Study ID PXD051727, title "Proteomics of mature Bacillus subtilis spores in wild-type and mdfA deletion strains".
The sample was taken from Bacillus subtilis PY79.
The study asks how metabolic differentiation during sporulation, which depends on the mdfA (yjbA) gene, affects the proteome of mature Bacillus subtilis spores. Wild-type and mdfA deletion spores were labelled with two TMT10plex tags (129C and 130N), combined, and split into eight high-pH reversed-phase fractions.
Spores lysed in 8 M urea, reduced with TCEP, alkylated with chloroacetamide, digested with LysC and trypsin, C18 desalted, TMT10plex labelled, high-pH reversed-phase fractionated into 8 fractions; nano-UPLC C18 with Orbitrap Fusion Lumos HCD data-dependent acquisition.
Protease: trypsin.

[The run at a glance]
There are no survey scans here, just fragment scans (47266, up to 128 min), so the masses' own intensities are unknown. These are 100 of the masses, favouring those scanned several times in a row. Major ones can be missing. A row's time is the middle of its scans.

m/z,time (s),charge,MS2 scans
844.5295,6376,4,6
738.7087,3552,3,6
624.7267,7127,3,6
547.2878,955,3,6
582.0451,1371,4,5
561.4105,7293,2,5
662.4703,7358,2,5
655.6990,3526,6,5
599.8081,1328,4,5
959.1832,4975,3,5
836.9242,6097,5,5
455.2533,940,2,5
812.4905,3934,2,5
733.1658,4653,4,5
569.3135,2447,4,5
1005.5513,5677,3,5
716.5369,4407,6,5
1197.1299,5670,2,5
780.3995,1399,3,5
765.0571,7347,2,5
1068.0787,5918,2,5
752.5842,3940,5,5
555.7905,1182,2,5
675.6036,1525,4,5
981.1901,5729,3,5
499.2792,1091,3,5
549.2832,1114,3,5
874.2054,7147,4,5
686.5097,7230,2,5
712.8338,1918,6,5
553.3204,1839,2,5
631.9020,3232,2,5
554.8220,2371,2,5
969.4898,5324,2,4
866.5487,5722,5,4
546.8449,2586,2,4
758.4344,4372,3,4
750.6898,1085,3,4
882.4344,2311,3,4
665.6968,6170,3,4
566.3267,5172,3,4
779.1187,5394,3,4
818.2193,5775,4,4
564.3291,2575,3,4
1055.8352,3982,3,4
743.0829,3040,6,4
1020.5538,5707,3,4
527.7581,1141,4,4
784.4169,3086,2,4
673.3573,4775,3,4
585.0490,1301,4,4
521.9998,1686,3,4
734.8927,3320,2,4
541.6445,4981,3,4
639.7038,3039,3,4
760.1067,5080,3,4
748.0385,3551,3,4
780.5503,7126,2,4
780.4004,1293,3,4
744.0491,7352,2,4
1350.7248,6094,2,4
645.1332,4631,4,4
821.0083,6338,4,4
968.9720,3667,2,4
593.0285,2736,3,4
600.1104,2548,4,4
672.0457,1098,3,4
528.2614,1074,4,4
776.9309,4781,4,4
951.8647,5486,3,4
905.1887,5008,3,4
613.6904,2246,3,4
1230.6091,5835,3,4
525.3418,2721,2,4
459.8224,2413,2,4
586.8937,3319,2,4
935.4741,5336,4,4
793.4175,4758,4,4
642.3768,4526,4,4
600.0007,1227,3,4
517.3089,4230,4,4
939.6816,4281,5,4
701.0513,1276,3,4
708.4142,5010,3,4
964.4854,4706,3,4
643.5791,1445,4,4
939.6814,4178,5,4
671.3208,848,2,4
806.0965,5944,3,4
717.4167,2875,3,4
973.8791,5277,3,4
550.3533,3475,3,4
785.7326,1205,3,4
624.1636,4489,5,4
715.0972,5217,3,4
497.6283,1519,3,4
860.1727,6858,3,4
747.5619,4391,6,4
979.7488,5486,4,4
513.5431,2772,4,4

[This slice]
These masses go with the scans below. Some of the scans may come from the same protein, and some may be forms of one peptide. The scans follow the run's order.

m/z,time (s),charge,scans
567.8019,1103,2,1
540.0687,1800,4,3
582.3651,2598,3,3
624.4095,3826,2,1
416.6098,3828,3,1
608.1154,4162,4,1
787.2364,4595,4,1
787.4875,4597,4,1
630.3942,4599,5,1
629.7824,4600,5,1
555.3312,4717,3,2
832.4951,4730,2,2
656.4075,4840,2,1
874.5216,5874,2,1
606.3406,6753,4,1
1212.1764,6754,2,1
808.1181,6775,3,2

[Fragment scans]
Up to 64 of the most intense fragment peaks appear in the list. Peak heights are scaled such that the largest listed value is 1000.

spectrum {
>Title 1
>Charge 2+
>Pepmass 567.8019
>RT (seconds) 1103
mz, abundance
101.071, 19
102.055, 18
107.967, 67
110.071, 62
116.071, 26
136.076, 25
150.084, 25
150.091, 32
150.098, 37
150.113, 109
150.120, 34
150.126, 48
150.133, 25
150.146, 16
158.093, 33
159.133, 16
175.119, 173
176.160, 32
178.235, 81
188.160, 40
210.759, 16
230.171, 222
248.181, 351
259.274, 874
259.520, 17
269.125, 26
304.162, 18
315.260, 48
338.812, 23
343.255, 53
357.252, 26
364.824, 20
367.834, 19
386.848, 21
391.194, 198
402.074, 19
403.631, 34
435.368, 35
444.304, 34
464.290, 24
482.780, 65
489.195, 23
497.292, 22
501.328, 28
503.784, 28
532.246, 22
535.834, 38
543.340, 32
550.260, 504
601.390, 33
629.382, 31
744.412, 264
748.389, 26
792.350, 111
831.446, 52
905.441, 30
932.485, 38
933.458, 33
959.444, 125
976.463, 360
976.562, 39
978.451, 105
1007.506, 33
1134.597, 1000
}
Marked peaks:
- 175.12: y1 +R
- 304.16: y2 +E
- 391.19: y3 +S
- 792.35: y7
- 343.26: b1 +[+229.1629]-L
- 444.30: b2 +T
- 501.33: b3 +G
- 629.38: b4 +Q
- 744.41: b5 +D
- 831.45: b6 +S
- 158.09: y1-NH3
- 489.20: y4-NH3
- 315.26: a1
- 601.39: a4
- 1134.60: precursor
- 101.07: imm Q
- 102.06: imm E
- 230.17: cleaved tag
Candidate sequences: {"[+229.1629]-LTGQDSER": "99%"}
From: 2-oxoglutarate dehydrogenase E1 component (odhA, P23129)

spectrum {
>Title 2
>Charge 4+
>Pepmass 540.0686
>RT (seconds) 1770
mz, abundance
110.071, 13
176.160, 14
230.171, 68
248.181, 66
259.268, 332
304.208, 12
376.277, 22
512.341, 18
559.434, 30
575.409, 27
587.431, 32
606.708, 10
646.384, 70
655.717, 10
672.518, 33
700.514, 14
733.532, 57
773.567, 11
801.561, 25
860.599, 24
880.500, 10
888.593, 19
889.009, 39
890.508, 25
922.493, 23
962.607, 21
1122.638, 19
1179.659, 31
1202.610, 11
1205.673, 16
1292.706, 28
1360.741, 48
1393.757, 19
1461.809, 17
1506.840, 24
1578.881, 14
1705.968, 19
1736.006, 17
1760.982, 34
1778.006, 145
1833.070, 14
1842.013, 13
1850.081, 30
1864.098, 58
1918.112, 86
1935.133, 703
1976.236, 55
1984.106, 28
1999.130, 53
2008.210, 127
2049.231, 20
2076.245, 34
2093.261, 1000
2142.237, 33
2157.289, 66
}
Marked peaks:
- 376.28: y1 +K[+229.1629]
- 733.53: y2 +K[+229.1629]
- 962.61: y4 +ND
- 1122.64: y5 +C[+57.0215]
- 587.43: b1 +[+229.1629]-K[+229.1629]
- 700.51: b2 +L
- 801.56: b3 +T
- 888.59: b4 +S
- 1205.67: y6-CH4SO
- 1292.71: y7-CH4SO
- 1393.76: y8-CH4SO
- 1506.84: y9-CH4SO
- 1360.74: b8-CH4SO
- 559.43: a1
- 672.52: a2
- 773.57: a3
- 860.60: a4
- 230.17: cleaved tag
Candidate sequences: {"[+229.1629]-K[+229.1629]LTSM[+15.9949]C[+57.0215]NDK[+229.1629]K[+229.1629]": "90%"}
From: GTP cyclohydrolase 1 type 2 homolog (yqfO, P54472)

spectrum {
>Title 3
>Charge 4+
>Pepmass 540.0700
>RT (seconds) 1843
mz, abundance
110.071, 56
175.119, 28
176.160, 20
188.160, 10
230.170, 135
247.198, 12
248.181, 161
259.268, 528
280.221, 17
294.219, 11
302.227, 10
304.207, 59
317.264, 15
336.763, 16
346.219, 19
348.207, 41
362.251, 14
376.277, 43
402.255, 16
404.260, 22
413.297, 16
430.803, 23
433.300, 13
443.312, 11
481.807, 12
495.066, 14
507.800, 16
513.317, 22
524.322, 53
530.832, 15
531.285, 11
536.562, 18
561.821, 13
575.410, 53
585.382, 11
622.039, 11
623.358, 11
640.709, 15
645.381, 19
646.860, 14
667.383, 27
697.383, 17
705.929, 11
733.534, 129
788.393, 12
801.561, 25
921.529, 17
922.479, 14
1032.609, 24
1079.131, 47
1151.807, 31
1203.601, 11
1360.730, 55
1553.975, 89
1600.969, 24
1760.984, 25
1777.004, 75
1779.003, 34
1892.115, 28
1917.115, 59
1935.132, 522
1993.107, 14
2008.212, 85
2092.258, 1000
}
The same precursor as scan 2. The peaks in common include scan 2's b3, y1 and y2.
Marked peaks:
- 376.28: y1 +K[+229.1629]
- 733.53: y2 +K[+229.1629]
- 481.81: y4 2+ +ND
- 561.82: y5 2+ +C[+57.0215]
- 294.22: b1 2+ +[+229.1629]-K[+229.1629]
- 801.56: b3 +LT
- 1360.73: b8-CH4SO
- 1079.13: precursor 2+
- 230.17: cleaved tag
Candidate sequences: {"[+229.1629]-K[+229.1629]LTSM[+15.9949]C[+57.0215]NDK[+229.1629]K[+229.1629]": "90%"}
From: GTP cyclohydrolase 1 type 2 homolog (yqfO, P54472)

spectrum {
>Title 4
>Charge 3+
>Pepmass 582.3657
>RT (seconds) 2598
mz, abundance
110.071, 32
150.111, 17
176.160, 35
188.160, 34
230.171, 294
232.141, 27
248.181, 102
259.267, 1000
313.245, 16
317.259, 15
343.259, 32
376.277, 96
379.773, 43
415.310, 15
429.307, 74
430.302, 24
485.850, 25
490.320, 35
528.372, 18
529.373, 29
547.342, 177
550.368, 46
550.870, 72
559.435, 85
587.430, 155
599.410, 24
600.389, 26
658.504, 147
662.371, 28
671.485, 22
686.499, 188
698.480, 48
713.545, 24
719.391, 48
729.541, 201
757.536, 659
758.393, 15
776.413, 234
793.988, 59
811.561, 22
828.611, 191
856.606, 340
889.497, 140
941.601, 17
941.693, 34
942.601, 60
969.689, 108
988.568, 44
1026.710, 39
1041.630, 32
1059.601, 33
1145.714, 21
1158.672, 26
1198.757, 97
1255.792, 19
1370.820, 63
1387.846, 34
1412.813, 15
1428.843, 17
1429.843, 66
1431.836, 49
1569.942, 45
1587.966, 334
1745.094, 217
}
Marked peaks:
- 376.28: y1 +K[+229.1629]
- 490.32: y2 +N
- 547.34: y3 +G
- 662.37: y4 +D
- 719.39: y5 +G
- 776.41: y6 +G
- 889.50: y7 +L
- 988.57: y8 +V
- 1059.60: y9 +A
- 1158.67: y10 +V
- 587.43: b1 +[+229.1629]-K[+229.1629]
- 686.50: b2 +V
- 757.54: b3 +A
- 856.61: b4 +V
- 969.69: b5 +L
- 1026.71: b6 +G
- 1198.76: b8 +GD
- 1255.79: b9 +G
- 559.44: a1
- 658.50: a2
- 729.54: a3
- 828.61: a4
- 941.69: a5
- 1745.09: precursor
- 230.17: cleaved tag
Candidate sequences: {"[+229.1629]-K[+229.1629]VAVLGGDGNK[+229.1629]": "99%"}
From: GTP cyclohydrolase 1 type 2 homolog (yqfO, P54472)

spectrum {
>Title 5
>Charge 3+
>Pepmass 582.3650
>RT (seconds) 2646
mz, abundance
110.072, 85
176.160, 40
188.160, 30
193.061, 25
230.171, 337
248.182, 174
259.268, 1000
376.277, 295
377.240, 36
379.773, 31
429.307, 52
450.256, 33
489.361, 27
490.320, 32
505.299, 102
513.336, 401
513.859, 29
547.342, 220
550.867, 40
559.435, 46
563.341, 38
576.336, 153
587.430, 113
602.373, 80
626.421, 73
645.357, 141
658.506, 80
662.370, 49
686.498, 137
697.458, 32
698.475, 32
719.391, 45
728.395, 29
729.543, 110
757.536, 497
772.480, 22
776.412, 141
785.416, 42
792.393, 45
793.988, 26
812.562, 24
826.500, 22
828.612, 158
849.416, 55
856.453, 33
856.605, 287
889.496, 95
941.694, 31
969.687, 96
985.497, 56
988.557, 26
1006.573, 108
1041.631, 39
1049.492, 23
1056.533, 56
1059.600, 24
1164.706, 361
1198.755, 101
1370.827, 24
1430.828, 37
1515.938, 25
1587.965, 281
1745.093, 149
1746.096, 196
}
The same precursor as scan 4. Recurring here: scan 4's y2, y3, y4, y5, y6, y7, y8 and y9.
Marked peaks:
- 376.28: y1 +K[+229.1629]
- 490.32: y2 +N
- 547.34: y3 +G
- 662.37: y4 +D
- 719.39: y5 +G
- 776.41: y6 +G
- 889.50: y7 +L
- 988.56: y8 +V
- 1059.60: y9 +A
- 587.43: b1 +[+229.1629]-K[+229.1629]
- 686.50: b2 +V
- 757.54: b3 +A
- 856.61: b4 +V
- 969.69: b5 +L
- 513.86: b6 2+ +G
- 1198.76: b8 +GD
- 559.44: a1
- 658.51: a2
- 729.54: a3
- 828.61: a4
- 941.69: a5
- 1745.09: precursor
- 230.17: cleaved tag
- 1746.10: precursor iso1
Candidate sequences: {"[+229.1629]-K[+229.1629]VAVLGGDGNK[+229.1629]": "99%"}
From: GTP cyclohydrolase 1 type 2 homolog (yqfO, P54472)

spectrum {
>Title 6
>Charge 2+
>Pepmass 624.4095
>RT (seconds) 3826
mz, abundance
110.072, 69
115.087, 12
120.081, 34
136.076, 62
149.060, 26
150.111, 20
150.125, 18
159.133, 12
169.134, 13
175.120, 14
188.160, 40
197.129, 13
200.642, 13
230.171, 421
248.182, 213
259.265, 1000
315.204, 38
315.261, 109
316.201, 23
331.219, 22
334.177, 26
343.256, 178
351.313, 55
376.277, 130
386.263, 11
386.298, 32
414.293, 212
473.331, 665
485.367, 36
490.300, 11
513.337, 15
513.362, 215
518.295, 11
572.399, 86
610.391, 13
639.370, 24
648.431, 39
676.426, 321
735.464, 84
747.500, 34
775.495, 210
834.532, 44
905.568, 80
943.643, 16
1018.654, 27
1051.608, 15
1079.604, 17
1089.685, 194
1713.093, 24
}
Marked peaks:
- 376.28: y1 +K[+229.1629]
- 473.33: y2 +P
- 572.40: y3 +V
- 735.46: y4 +Y
- 834.53: y5 +V
- 905.57: y6 +A
- 343.26: b1 +[+229.1629]-L
- 414.29: b2 +A
- 513.36: b3 +V
- 676.43: b4 +Y
- 775.50: b5 +V
- 315.26: a1
- 386.30: a2
- 485.37: a3
- 648.43: a4
- 747.50: a5
- 169.13: int(VP-CO)
- 197.13: int(VP)
- 334.18: int(AVY)
- 136.08: imm Y
- 230.17: cleaved tag
Candidate sequences: {"[+229.1629]-LAVYVPK[+229.1629]": "99%"}
From: GTP cyclohydrolase 1 type 2 homolog (yqfO, P54472)

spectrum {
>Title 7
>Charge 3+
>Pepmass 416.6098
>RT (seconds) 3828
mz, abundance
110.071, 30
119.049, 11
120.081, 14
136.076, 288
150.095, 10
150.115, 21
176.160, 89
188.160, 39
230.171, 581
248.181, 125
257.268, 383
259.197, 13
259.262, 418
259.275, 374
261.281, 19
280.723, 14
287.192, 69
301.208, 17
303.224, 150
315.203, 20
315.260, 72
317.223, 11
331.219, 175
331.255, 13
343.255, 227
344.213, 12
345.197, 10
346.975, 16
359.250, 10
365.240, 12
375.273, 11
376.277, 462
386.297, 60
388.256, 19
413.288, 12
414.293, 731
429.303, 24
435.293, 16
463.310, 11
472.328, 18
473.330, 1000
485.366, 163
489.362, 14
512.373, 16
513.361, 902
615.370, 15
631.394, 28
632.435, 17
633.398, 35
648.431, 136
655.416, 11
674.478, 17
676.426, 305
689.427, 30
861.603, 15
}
The same neutral mass as scan 6, at another charge and at about the same time. Recurring here: scan 6's b1, b2, b3, b4, y1 and y2.
Marked peaks:
- 376.28: y1 +K[+229.1629]
- 473.33: y2 +P
- 343.26: b1 +[+229.1629]-L
- 414.29: b2 +A
- 513.36: b3 +V
- 676.43: b4 +Y
- 359.25: y1-NH3
- 315.26: a1
- 386.30: a2
- 485.37: a3
- 648.43: a4
- 136.08: imm Y
- 230.17: cleaved tag
Candidate sequences: {"[+229.1629]-LAVYVPK[+229.1629]": "98%"}
From: GTP cyclohydrolase 1 type 2 homolog (yqfO, P54472)

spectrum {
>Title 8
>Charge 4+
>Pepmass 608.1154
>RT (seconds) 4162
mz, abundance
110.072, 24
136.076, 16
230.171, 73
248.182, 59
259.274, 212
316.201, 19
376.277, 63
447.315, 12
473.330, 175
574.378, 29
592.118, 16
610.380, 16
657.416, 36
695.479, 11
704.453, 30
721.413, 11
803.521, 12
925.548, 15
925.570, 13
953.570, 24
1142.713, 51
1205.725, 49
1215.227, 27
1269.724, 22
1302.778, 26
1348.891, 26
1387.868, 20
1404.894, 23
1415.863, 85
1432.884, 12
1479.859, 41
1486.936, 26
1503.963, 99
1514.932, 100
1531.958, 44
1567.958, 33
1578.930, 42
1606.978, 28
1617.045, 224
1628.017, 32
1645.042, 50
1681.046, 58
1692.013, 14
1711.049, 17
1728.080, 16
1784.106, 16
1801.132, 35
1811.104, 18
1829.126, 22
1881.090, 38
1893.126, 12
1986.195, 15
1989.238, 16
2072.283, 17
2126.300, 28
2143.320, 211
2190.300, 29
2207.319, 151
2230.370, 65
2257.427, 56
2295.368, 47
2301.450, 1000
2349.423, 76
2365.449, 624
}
Marked peaks:
- 376.28: y1 +K[+229.1629]
- 473.33: y2 +P
- 574.38: y3 +T
- 721.41: y4 +M[+15.9949]
- 657.42: y4-CH4SO
- 1348.89: y10-CH4SO
- 1606.98: y12-CH4SO
- 1989.24: y15-CH4SO
- 695.48: b4-CH4SO
- 1269.72: b8-NH3
- 1432.88: b10-CH4SO
- 1479.86: b10-NH3
- 1531.96: b11-CH4SO
- 1578.93: b11-NH3
- 1645.04: b12-CH4SO
- 1692.01: b12-NH3
- 1893.13: b14-CH4SO
- 592.12: precursor-CH4SO 4+
- 1215.23: precursor 2+
- 230.17: cleaved tag
Candidate sequences: {"[+229.1629]-M[+15.9949]LLREEIRPLVIM[+15.9949]TPK[+229.1629]": "90%"}
From: 2-oxoglutarate dehydrogenase E1 component (odhA, P23129)

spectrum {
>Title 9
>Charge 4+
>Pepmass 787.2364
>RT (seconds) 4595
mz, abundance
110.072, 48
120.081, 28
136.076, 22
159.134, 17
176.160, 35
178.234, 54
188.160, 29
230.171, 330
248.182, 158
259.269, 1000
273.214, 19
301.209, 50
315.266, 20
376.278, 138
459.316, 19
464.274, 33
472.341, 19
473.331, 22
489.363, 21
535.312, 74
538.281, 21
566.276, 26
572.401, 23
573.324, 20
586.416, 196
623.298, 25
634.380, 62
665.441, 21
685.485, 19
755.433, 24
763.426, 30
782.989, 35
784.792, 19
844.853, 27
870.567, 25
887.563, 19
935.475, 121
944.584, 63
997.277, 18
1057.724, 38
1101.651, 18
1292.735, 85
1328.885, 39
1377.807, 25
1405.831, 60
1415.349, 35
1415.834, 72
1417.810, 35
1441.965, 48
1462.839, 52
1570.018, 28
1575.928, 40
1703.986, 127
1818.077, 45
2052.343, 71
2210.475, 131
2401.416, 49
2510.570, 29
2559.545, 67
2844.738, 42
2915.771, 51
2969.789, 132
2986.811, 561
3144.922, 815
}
Marked peaks:
- 376.28: y1 +K[+229.1629]
- 489.36: y2 +I
- 586.42: y3 +P
- 472.34: y4 2+ +K[+229.1629]
- 1057.72: y5 +N
- 1328.89: y8 +GTL
- 1441.97: y9 +I
- 1570.02: y10 +Q
- 870.57: y12 2+ +GL
- 2210.48: y14 +K[+229.1629]I
- 2844.74: y20
- 301.21: b1 +[+229.1629]-A
- 464.27: b2 +Y
- 535.31: b3 +A
- 634.38: b4 +V
- 763.43: b5 +E
- 935.48: b7 +GD
- 1292.74: b8 +K[+229.1629]
- 1405.83: b9 +I
- 1462.84: b10 +G
- 1575.93: b11 +L
- 1703.99: b12 +Q
- 2559.55: b18
- 273.21: a1
- 3144.92: precursor
- 136.08: imm Y
- 230.17: cleaved tag
Candidate sequences: {"[+229.1629]-AYAVEGDK[+229.1629]IGLQIGTLNK[+229.1629]PIK[+229.1629] with an M+1 precursor": "99%"}
From: GTP cyclohydrolase 1 type 2 homolog (yqfO, P54472)

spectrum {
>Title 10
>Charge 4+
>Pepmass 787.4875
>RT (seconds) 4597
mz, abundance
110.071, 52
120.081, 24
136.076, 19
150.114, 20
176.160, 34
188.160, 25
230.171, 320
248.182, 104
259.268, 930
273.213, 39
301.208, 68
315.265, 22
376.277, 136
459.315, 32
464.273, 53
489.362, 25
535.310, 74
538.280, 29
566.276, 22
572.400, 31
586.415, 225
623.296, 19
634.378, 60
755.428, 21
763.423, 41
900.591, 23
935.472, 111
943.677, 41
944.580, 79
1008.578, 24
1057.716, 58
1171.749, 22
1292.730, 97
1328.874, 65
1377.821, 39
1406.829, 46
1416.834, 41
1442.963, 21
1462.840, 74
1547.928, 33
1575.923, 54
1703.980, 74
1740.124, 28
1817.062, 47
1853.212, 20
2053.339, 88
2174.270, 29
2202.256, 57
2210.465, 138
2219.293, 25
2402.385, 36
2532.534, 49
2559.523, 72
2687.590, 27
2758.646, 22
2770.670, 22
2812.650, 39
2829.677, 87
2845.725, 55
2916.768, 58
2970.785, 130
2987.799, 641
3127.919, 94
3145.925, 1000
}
Marked peaks:
- 376.28: y1 +K[+229.1629]
- 489.36: y2 +I
- 586.42: y3 +P
- 943.68: y4 +K[+229.1629]
- 1057.72: y5 +N
- 1328.87: y8 +GTL
- 1740.12: y12
- 1853.21: y13 +I
- 2210.47: y14 +K[+229.1629]
- 301.21: b1 +[+229.1629]-A
- 464.27: b2 +Y
- 535.31: b3 +A
- 634.38: b4 +V
- 763.42: b5 +E
- 935.47: b7 +GD
- 1292.73: b8 +K[+229.1629]
- 1462.84: b10 +IG
- 1575.92: b11 +L
- 1703.98: b12 +Q
- 1817.06: b13 +I
- 2202.26: b17
- 2559.52: b18 +K[+229.1629]
- 273.21: a1
- 1547.93: a11
- 2174.27: a17
- 136.08: imm Y
- 230.17: cleaved tag
Candidate sequences: {"[+229.1629]-AYAVEGDK[+229.1629]IGLQIGTLNK[+229.1629]PIK[+229.1629] with an M+2 precursor": "99%"}
From: GTP cyclohydrolase 1 type 2 homolog (yqfO, P54472)

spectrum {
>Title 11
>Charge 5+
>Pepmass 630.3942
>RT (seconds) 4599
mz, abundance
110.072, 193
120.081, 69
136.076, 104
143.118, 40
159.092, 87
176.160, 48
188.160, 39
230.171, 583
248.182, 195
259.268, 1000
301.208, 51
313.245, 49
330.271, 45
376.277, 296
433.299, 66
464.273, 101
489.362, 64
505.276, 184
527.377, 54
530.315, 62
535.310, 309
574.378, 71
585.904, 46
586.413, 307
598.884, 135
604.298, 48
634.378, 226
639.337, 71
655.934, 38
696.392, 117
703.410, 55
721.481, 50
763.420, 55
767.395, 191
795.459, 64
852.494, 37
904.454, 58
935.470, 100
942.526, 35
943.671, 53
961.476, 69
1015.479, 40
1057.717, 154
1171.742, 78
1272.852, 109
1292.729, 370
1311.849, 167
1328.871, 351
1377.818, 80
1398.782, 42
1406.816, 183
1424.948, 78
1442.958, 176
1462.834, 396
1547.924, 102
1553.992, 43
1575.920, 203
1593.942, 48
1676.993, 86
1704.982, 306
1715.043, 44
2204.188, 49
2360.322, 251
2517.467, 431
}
Marked peaks:
- 376.28: y1 +K[+229.1629]
- 489.36: y2 +I
- 586.41: y3 +P
- 943.67: y4 +K[+229.1629]
- 1057.72: y5 +N
- 585.90: y6 2+ +L
- 1328.87: y8 +GT
- 721.48: y9 2+ +I
- 301.21: b1 +[+229.1629]-A
- 464.27: b2 +Y
- 535.31: b3 +A
- 634.38: b4 +V
- 763.42: b5 +E
- 935.47: b7 +GD
- 1292.73: b8 +K[+229.1629]
- 703.41: b9 2+ +I
- 1462.83: b10 +G
- 1575.92: b11 +L
- 852.49: b12 2+ +Q
- 1311.85: y8-NH3
- 655.93: y8-H2O 2+
- 1547.92: a11
- 530.32: int(GDK[+229.1629])
- 136.08: imm Y
- 230.17: cleaved tag
Candidate sequences: {"[+229.1629]-AYAVEGDK[+229.1629]IGLQIGTLNK[+229.1629]PIK[+229.1629] with an M+3 precursor": "98%"}
From: GTP cyclohydrolase 1 type 2 homolog (yqfO, P54472)

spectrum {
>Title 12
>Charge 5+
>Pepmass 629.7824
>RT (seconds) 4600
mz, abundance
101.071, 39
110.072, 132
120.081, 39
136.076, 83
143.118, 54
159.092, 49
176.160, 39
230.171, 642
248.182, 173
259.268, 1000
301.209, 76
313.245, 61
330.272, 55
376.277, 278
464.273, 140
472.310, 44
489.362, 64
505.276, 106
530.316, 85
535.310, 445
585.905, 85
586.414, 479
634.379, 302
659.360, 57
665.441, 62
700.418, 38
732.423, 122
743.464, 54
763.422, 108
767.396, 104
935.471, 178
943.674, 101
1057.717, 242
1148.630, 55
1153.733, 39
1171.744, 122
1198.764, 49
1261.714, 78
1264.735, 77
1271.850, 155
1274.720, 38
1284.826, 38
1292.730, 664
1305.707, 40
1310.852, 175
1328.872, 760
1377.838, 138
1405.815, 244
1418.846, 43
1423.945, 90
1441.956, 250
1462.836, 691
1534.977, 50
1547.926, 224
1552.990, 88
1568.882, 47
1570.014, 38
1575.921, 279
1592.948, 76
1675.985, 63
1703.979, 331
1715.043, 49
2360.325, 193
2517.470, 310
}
Marked peaks:
- 376.28: y1 +K[+229.1629]
- 489.36: y2 +I
- 586.41: y3 +P
- 943.67: y4 +K[+229.1629]
- 1057.72: y5 +N
- 585.91: y6 2+ +L
- 1271.85: y7 +T
- 1328.87: y8 +G
- 1441.96: y9 +I
- 1570.01: y10 +Q
- 301.21: b1 +[+229.1629]-A
- 464.27: b2 +Y
- 535.31: b3 +A
- 634.38: b4 +V
- 763.42: b5 +E
- 935.47: b7 +GD
- 1292.73: b8 +K[+229.1629]
- 1405.82: b9 +I
- 1462.84: b10 +G
- 1575.92: b11 +L
- 1703.98: b12 +Q
- 1310.85: y8-H2O
- 1423.95: y9-H2O
- 1552.99: y10-NH3
- 1274.72: b8-H2O
- 1264.74: a8
- 1547.93: a11
- 1675.99: a12
- 472.31: int(NK[+229.1629])
- 530.32: int(GDK[+229.1629])
- 659.36: int(EGDK[+229.1629])
- 101.07: imm Q
- 136.08: imm Y
- 230.17: cleaved tag
Candidate sequences: {"[+229.1629]-AYAVEGDK[+229.1629]IGLQIGTLNK[+229.1629]PIK[+229.1629]": "90%"}
From: GTP cyclohydrolase 1 type 2 homolog (yqfO, P54472)

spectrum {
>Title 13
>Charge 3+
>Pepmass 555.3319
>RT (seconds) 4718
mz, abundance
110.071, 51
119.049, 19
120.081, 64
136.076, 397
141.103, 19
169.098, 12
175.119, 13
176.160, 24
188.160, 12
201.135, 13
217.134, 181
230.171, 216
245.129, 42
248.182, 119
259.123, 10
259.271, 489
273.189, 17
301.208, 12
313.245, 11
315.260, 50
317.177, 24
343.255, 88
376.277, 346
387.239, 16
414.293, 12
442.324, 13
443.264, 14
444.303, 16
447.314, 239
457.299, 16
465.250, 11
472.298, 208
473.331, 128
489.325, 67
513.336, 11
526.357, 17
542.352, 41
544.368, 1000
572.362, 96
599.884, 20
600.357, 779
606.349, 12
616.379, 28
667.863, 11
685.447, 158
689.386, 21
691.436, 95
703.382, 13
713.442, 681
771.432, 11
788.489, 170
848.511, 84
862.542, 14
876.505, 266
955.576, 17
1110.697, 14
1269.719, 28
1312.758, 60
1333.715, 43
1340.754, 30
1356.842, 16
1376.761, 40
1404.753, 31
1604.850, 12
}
Marked peaks:
- 376.28: y1 +K[+229.1629]
- 447.31: y2 +A
- 544.37: y3 +P
- 691.44: y4 +F
- 788.49: y5 +P
- 343.26: b1 +[+229.1629]-I
- 472.30: b2 +E
- 600.36: b3 +Q
- 713.44: b4 +L
- 876.51: b5 +Y
- 526.36: y3-H2O
- 315.26: a1
- 444.30: a2
- 572.36: a3
- 685.45: a4
- 848.51: a5
- 141.10: int(PA-CO)
- 169.10: int(PA)
- 217.13: int(PF-CO)
- 245.13: int(PF)
- 120.08: imm F
- 136.08: imm Y
- 230.17: cleaved tag
Candidate sequences: {"[+229.1629]-IEQLYPFPAK[+229.1629]": "99%"}
From: 2-oxoglutarate dehydrogenase E1 component (odhA, P23129)

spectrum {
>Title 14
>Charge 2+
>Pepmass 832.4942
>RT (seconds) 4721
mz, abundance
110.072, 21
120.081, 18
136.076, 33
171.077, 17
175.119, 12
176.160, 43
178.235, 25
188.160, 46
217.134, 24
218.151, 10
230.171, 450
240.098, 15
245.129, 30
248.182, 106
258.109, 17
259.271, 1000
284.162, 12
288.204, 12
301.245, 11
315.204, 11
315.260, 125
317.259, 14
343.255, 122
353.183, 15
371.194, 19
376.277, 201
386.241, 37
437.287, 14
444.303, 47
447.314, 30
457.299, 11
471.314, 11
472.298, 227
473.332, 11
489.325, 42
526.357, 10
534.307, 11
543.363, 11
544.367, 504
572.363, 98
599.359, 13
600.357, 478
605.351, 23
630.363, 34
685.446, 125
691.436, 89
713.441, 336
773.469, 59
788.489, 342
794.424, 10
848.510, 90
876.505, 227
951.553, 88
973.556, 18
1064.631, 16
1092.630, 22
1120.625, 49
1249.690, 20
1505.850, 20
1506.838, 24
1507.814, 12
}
Same neutral mass as scan 13, at another charge and at about the same time. The peaks in common include that scan's b3, b4, b5, y1, y2, y3, y4 and y5.
Marked peaks:
- 376.28: y1 +K[+229.1629]
- 447.31: y2 +A
- 544.37: y3 +P
- 691.44: y4 +F
- 788.49: y5 +P
- 951.55: y6 +Y
- 1064.63: y7 +L
- 343.26: b1 +[+229.1629]-I
- 472.30: b2 +E
- 600.36: b3 +Q
- 713.44: b4 +L
- 876.51: b5 +Y
- 973.56: b6 +P
- 1120.63: b7 +F
- 526.36: y3-H2O
- 315.26: a1
- 444.30: a2
- 572.36: a3
- 685.45: a4
- 848.51: a5
- 1092.63: a7
- 217.13: int(PF-CO)
- 240.10: int(EQ-H2O)
- 245.13: int(PF)
- 258.11: int(EQ)
- 353.18: int(EQL-H2O)
- 371.19: int(EQL)
- 120.08: imm F
- 136.08: imm Y
- 230.17: cleaved tag
Candidate sequences: {"[+229.1629]-IEQLYPFPAK[+229.1629]": "99%"}
From: 2-oxoglutarate dehydrogenase E1 component (odhA, P23129)

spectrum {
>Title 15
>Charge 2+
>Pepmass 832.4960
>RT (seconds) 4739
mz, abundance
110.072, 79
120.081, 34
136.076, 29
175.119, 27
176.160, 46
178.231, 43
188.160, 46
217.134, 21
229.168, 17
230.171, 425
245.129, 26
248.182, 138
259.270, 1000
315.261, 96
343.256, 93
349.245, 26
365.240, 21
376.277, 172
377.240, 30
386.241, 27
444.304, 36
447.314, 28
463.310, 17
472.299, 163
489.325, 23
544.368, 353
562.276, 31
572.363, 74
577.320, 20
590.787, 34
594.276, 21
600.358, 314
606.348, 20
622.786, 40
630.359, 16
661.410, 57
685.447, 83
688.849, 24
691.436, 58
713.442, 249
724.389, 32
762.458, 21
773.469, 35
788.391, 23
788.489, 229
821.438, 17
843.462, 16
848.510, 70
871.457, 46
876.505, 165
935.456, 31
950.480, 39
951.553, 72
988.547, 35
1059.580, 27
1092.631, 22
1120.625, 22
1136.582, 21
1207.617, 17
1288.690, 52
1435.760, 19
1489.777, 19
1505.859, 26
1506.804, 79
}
The same neutral mass as scan 13, at another charge and at about the same time. The peaks in common include scan 13's b3, b4, b5, y1, y2, y3, y4 and y5.
Marked peaks:
- 376.28: y1 +K[+229.1629]
- 447.31: y2 +A
- 544.37: y3 +P
- 691.44: y4 +F
- 788.49: y5 +P
- 951.55: y6 +Y
- 343.26: b1 +[+229.1629]-I
- 472.30: b2 +E
- 600.36: b3 +Q
- 713.44: b4 +L
- 876.51: b5 +Y
- 1120.63: b7 +PF
- 315.26: a1
- 444.30: a2
- 572.36: a3
- 685.45: a4
- 848.51: a5
- 1092.63: a7
- 217.13: int(PF-CO)
- 245.13: int(PF)
- 120.08: imm F
- 136.08: imm Y
- 230.17: cleaved tag
Candidate sequences: {"[+229.1629]-IEQLYPFPAK[+229.1629]": "99%"}
From: 2-oxoglutarate dehydrogenase E1 component (odhA, P23129)
Further peaks fit a co-eluting peptide: [+229.1629]-YM[+15.9949]TFFHDGLTIYTPTSK[+229.1629], charge 3, m/z 832.77; its peaks: y2 463.31, y4 661.41, y5 762.46, b4 788.39, b5 935.46

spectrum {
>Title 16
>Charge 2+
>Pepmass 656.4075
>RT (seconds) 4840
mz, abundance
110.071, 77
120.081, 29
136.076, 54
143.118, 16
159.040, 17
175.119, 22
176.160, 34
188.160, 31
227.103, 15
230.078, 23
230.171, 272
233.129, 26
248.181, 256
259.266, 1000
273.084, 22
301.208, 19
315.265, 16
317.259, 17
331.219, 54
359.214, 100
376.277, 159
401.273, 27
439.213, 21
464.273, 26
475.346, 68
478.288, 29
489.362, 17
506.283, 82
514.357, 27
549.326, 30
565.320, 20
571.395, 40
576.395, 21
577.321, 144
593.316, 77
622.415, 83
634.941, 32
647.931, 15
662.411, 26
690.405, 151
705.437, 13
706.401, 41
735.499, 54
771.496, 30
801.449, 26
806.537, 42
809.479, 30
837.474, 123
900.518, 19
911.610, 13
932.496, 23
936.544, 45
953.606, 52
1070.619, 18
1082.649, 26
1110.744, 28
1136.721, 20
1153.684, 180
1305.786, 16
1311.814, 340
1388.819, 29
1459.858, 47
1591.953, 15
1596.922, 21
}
Marked peaks:
- 376.28: y1 +K[+229.1629]
- 475.35: y2 +V
- 622.42: y3 +F
- 735.50: y4 +L
- 806.54: y5 +A
- 953.61: y6 +F
- 359.21: b1 +[+229.1629]-E
- 506.28: b2 +F
- 577.32: b3 +A
- 690.41: b4 +L
- 837.47: b5 +F
- 936.54: b6 +V
- 331.22: a1
- 478.29: a2
- 549.33: a3
- 662.41: a4
- 809.48: a5
- 1311.81: precursor
- 120.08: imm F
- 230.17: cleaved tag
Candidate sequences: {"[+229.1629]-EFALFVK[+229.1629]": "99%"}
From: GTP cyclohydrolase 1 type 2 homolog (yqfO, P54472)

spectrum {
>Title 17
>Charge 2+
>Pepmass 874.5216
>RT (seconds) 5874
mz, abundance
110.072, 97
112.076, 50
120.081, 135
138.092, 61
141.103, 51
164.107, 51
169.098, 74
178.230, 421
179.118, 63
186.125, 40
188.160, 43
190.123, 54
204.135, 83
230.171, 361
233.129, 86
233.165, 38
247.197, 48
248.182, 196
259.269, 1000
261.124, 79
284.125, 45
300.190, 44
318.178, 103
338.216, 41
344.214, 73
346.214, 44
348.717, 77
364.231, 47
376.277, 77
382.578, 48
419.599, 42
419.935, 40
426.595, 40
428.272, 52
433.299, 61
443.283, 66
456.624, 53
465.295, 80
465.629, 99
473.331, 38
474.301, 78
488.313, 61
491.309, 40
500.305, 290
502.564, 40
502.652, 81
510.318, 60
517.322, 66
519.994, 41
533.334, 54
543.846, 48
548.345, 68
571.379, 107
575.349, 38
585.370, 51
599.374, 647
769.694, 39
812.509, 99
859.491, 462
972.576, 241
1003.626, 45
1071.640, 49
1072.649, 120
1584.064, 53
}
Marked peaks: no assignments
Candidate sequences: not identified

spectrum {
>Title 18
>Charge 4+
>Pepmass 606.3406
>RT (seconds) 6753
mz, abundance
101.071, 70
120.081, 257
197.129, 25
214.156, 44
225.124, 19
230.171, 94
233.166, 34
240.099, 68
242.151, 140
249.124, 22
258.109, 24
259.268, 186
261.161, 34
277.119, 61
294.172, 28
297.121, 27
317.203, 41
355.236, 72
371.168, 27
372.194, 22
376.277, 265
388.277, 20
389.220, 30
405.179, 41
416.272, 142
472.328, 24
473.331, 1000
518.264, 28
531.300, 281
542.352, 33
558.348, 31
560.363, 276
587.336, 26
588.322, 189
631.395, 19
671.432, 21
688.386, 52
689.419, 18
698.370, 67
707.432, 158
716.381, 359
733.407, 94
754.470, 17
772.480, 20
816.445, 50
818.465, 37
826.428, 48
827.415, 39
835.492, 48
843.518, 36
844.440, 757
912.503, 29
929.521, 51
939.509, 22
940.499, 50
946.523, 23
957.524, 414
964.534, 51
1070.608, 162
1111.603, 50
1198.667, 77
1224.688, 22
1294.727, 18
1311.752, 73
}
Marked peaks:
- 376.28: y1 +K[+229.1629]
- 473.33: y2 +P
- 560.36: y3 +S
- 707.43: y4 +F
- 835.49: y5 +Q
- 964.53: y6 +E
- 1111.60: y7 +F
- 1224.69: y8 +L
- 946.52: y14 2+
- 317.20: b1 +[+229.1629]-S
- 416.27: b2 +V
- 531.30: b3 +N[+0.9840]
- 588.32: b4 +G
- 716.38: b5 +Q
- 844.44: b6 +Q
- 957.52: b7 +I
- 1070.61: b8 +I
- 1198.67: b9 +Q
- 1311.75: b10 +L
- 542.35: y3-H2O
- 689.42: y4-H2O
- 818.47: y5-NH3
- 698.37: b5-H2O
- 826.43: b6-H2O
- 827.42: b6-NH3
- 939.51: b7-H2O
- 940.50: b7-NH3
- 1294.73: b10-NH3
- 388.28: a2
- 688.39: a5
- 816.45: a6
- 214.16: int(QI-CO)
- 233.17: int(LF-CO)
- 240.10: int(EQ-H2O)
- 242.15: int(QI)
- 249.12: int(FE-CO)
- 258.11: int(EQ)
- 261.16: int(LF)
- 277.12: int(FE)
- 355.24: int(QII)
- 389.22: int(QLF)
- 405.18: int(FEQ)
- 518.26: int(QLFE)
- 101.07: imm Q
- 120.08: imm F
- 230.17: cleaved tag
Candidate sequences: {"[+229.1629]-SVN[+0.9840]GQQIIQLFEQFSPK[+229.1629]": "98%"}
From: GTP cyclohydrolase 1 type 2 homolog (yqfO, P54472)

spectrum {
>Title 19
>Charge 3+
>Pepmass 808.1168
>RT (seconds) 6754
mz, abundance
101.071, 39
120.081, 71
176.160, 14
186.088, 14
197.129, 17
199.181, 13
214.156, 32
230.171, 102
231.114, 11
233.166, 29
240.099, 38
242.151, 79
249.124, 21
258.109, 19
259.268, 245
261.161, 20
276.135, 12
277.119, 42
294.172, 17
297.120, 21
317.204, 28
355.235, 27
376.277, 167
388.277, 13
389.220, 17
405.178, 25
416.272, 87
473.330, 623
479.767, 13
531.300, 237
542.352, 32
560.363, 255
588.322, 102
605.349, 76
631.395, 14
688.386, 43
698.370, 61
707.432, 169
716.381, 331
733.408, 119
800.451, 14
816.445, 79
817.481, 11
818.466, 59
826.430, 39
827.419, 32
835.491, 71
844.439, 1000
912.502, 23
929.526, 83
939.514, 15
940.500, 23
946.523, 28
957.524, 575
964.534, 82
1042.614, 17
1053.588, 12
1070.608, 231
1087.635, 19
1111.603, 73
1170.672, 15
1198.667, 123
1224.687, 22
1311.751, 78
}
The same neutral mass as scan 18, at another charge and at about the same time. The peaks in common include scan 18's y2, y3, y4, y5, y6, y7, y8 and y14 2+.
Marked peaks:
- 376.28: y1 +K[+229.1629]
- 473.33: y2 +P
- 560.36: y3 +S
- 707.43: y4 +F
- 835.49: y5 +Q
- 964.53: y6 +E
- 1111.60: y7 +F
- 1224.69: y8 +L
- 946.52: y14 2+
- 1053.59: y16 2+ +VN[+0.9840]
- 317.20: b1 +[+229.1629]-S
- 416.27: b2 +V
- 531.30: b3 +N[+0.9840]
- 588.32: b4 +G
- 716.38: b5 +Q
- 844.44: b6 +Q
- 957.52: b7 +I
- 1070.61: b8 +I
- 1198.67: b9 +Q
- 1311.75: b10 +L
- 542.35: y3-H2O
- 817.48: y5-H2O
- 818.47: y5-NH3
- 698.37: b5-H2O
- 826.43: b6-H2O
- 827.42: b6-NH3
- 939.51: b7-H2O
- 940.50: b7-NH3
- 388.28: a2
- 688.39: a5
- 816.45: a6
- 929.53: a7
- 1042.61: a8
- 1170.67: a9
- 186.09: int(GQ)
- 214.16: int(QI-CO)
- 233.17: int(LF-CO)
- 240.10: int(EQ-H2O)
- 242.15: int(QI)
- 249.12: int(FE-CO)
- 258.11: int(EQ)
- 261.16: int(LF)
- 276.14: int(QF)
- 277.12: int(FE)
- 355.24: int(QII)
- 389.22: int(QLF)
- 405.18: int(FEQ)
- 101.07: imm Q
- 120.08: imm F
- 230.17: cleaved tag
Candidate sequences: {"[+229.1629]-SVN[+0.9840]GQQIIQLFEQFSPK[+229.1629]": "99%"}
From: GTP cyclohydrolase 1 type 2 homolog (yqfO, P54472)

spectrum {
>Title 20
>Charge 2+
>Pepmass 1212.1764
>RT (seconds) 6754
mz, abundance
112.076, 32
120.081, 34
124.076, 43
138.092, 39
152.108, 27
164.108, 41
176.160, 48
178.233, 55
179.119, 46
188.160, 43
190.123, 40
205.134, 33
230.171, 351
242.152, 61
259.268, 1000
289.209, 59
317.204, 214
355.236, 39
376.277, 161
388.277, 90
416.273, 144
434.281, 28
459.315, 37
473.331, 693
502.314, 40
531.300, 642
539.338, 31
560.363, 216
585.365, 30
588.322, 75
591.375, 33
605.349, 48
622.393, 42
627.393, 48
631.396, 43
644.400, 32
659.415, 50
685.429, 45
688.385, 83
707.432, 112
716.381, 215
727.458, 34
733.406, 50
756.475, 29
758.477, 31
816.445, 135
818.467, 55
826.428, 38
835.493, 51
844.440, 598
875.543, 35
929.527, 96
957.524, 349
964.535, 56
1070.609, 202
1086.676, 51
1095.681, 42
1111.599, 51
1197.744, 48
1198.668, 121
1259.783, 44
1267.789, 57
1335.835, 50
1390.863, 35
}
Marked peaks:
- 376.28: y1 +K[+229.1629]
- 473.33: y2 +P
- 560.36: y3 +S
- 707.43: y4 +F
- 835.49: y5 +Q
- 964.54: y6 +E
- 1111.60: y7 +F
- 317.20: b1 +[+229.1629]-S
- 416.27: b2 +V
- 531.30: b3 +N[+0.9840]
- 588.32: b4 +G
- 716.38: b5 +Q
- 844.44: b6 +Q
- 957.52: b7 +I
- 1070.61: b8 +I
- 1198.67: b9 +Q
- 818.47: y5-NH3
- 826.43: b6-H2O
- 289.21: a1
- 388.28: a2
- 688.39: a5
- 816.45: a6
- 929.53: a7
- 242.15: int(QI)
- 355.24: int(QII)
- 120.08: imm F
- 230.17: cleaved tag
Candidate sequences: {"[+229.1629]-SVN[+0.9840]GQQIIQLFEQFSPK[+229.1629] with an M+1 precursor": "90%"}
From: GTP cyclohydrolase 1 type 2 homolog (yqfO, P54472)

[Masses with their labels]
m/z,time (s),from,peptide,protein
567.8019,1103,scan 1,[+229.1629]-LTGQDSER,odhA
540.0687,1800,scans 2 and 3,[+229.1629]-K[+229.1629]LTSM[+15.9949]C[+57.0215]NDK[+229.1629]K[+229.1629],yqfO
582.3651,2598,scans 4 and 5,[+229.1629]-K[+229.1629]VAVLGGDGNK[+229.1629],yqfO
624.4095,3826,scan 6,[+229.1629]-LAVYVPK[+229.1629],yqfO
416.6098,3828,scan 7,[+229.1629]-LAVYVPK[+229.1629],yqfO
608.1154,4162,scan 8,[+229.1629]-M[+15.9949]LLREEIRPLVIM[+15.9949]TPK[+229.1629],odhA
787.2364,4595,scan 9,[+229.1629]-AYAVEGDK[+229.1629]IGLQIGTLNK[+229.1629]PIK[+229.1629] with an M+1 precursor,yqfO
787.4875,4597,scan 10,[+229.1629]-AYAVEGDK[+229.1629]IGLQIGTLNK[+229.1629]PIK[+229.1629] with an M+2 precursor,yqfO
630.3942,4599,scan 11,[+229.1629]-AYAVEGDK[+229.1629]IGLQIGTLNK[+229.1629]PIK[+229.1629] with an M+3 precursor,yqfO
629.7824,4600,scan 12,[+229.1629]-AYAVEGDK[+229.1629]IGLQIGTLNK[+229.1629]PIK[+229.1629],yqfO
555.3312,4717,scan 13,[+229.1629]-IEQLYPFPAK[+229.1629],odhA
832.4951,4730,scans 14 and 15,[+229.1629]-IEQLYPFPAK[+229.1629],odhA
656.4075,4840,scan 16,[+229.1629]-EFALFVK[+229.1629],yqfO
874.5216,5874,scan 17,unknown,-
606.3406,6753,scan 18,[+229.1629]-SVN[+0.9840]GQQIIQLFEQFSPK[+229.1629],yqfO
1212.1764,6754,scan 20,[+229.1629]-SVN[+0.9840]GQQIIQLFEQFSPK[+229.1629] with an M+1 precursor,yqfO
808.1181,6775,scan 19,[+229.1629]-SVN[+0.9840]GQQIIQLFEQFSPK[+229.1629],yqfO

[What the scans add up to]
- Scans 1, 8, 13, 14 and 15: 3 peptides of 2-oxoglutarate dehydrogenase E1 component (odhA, P23129). These scans cover residues 617-624, 771-786 and 855-864 of its 944 residues.
- Scans 2, 3, 4, 5, 6, 7, 9, 10, 11, 12, 16, 18, 19 and 20: 6 peptides of GTP cyclohydrolase 1 type 2 homolog (yqfO, P54472). These scans cover residues 4-41, 140-146, 259-265, 285-295 and 346-355 of its 373 residues.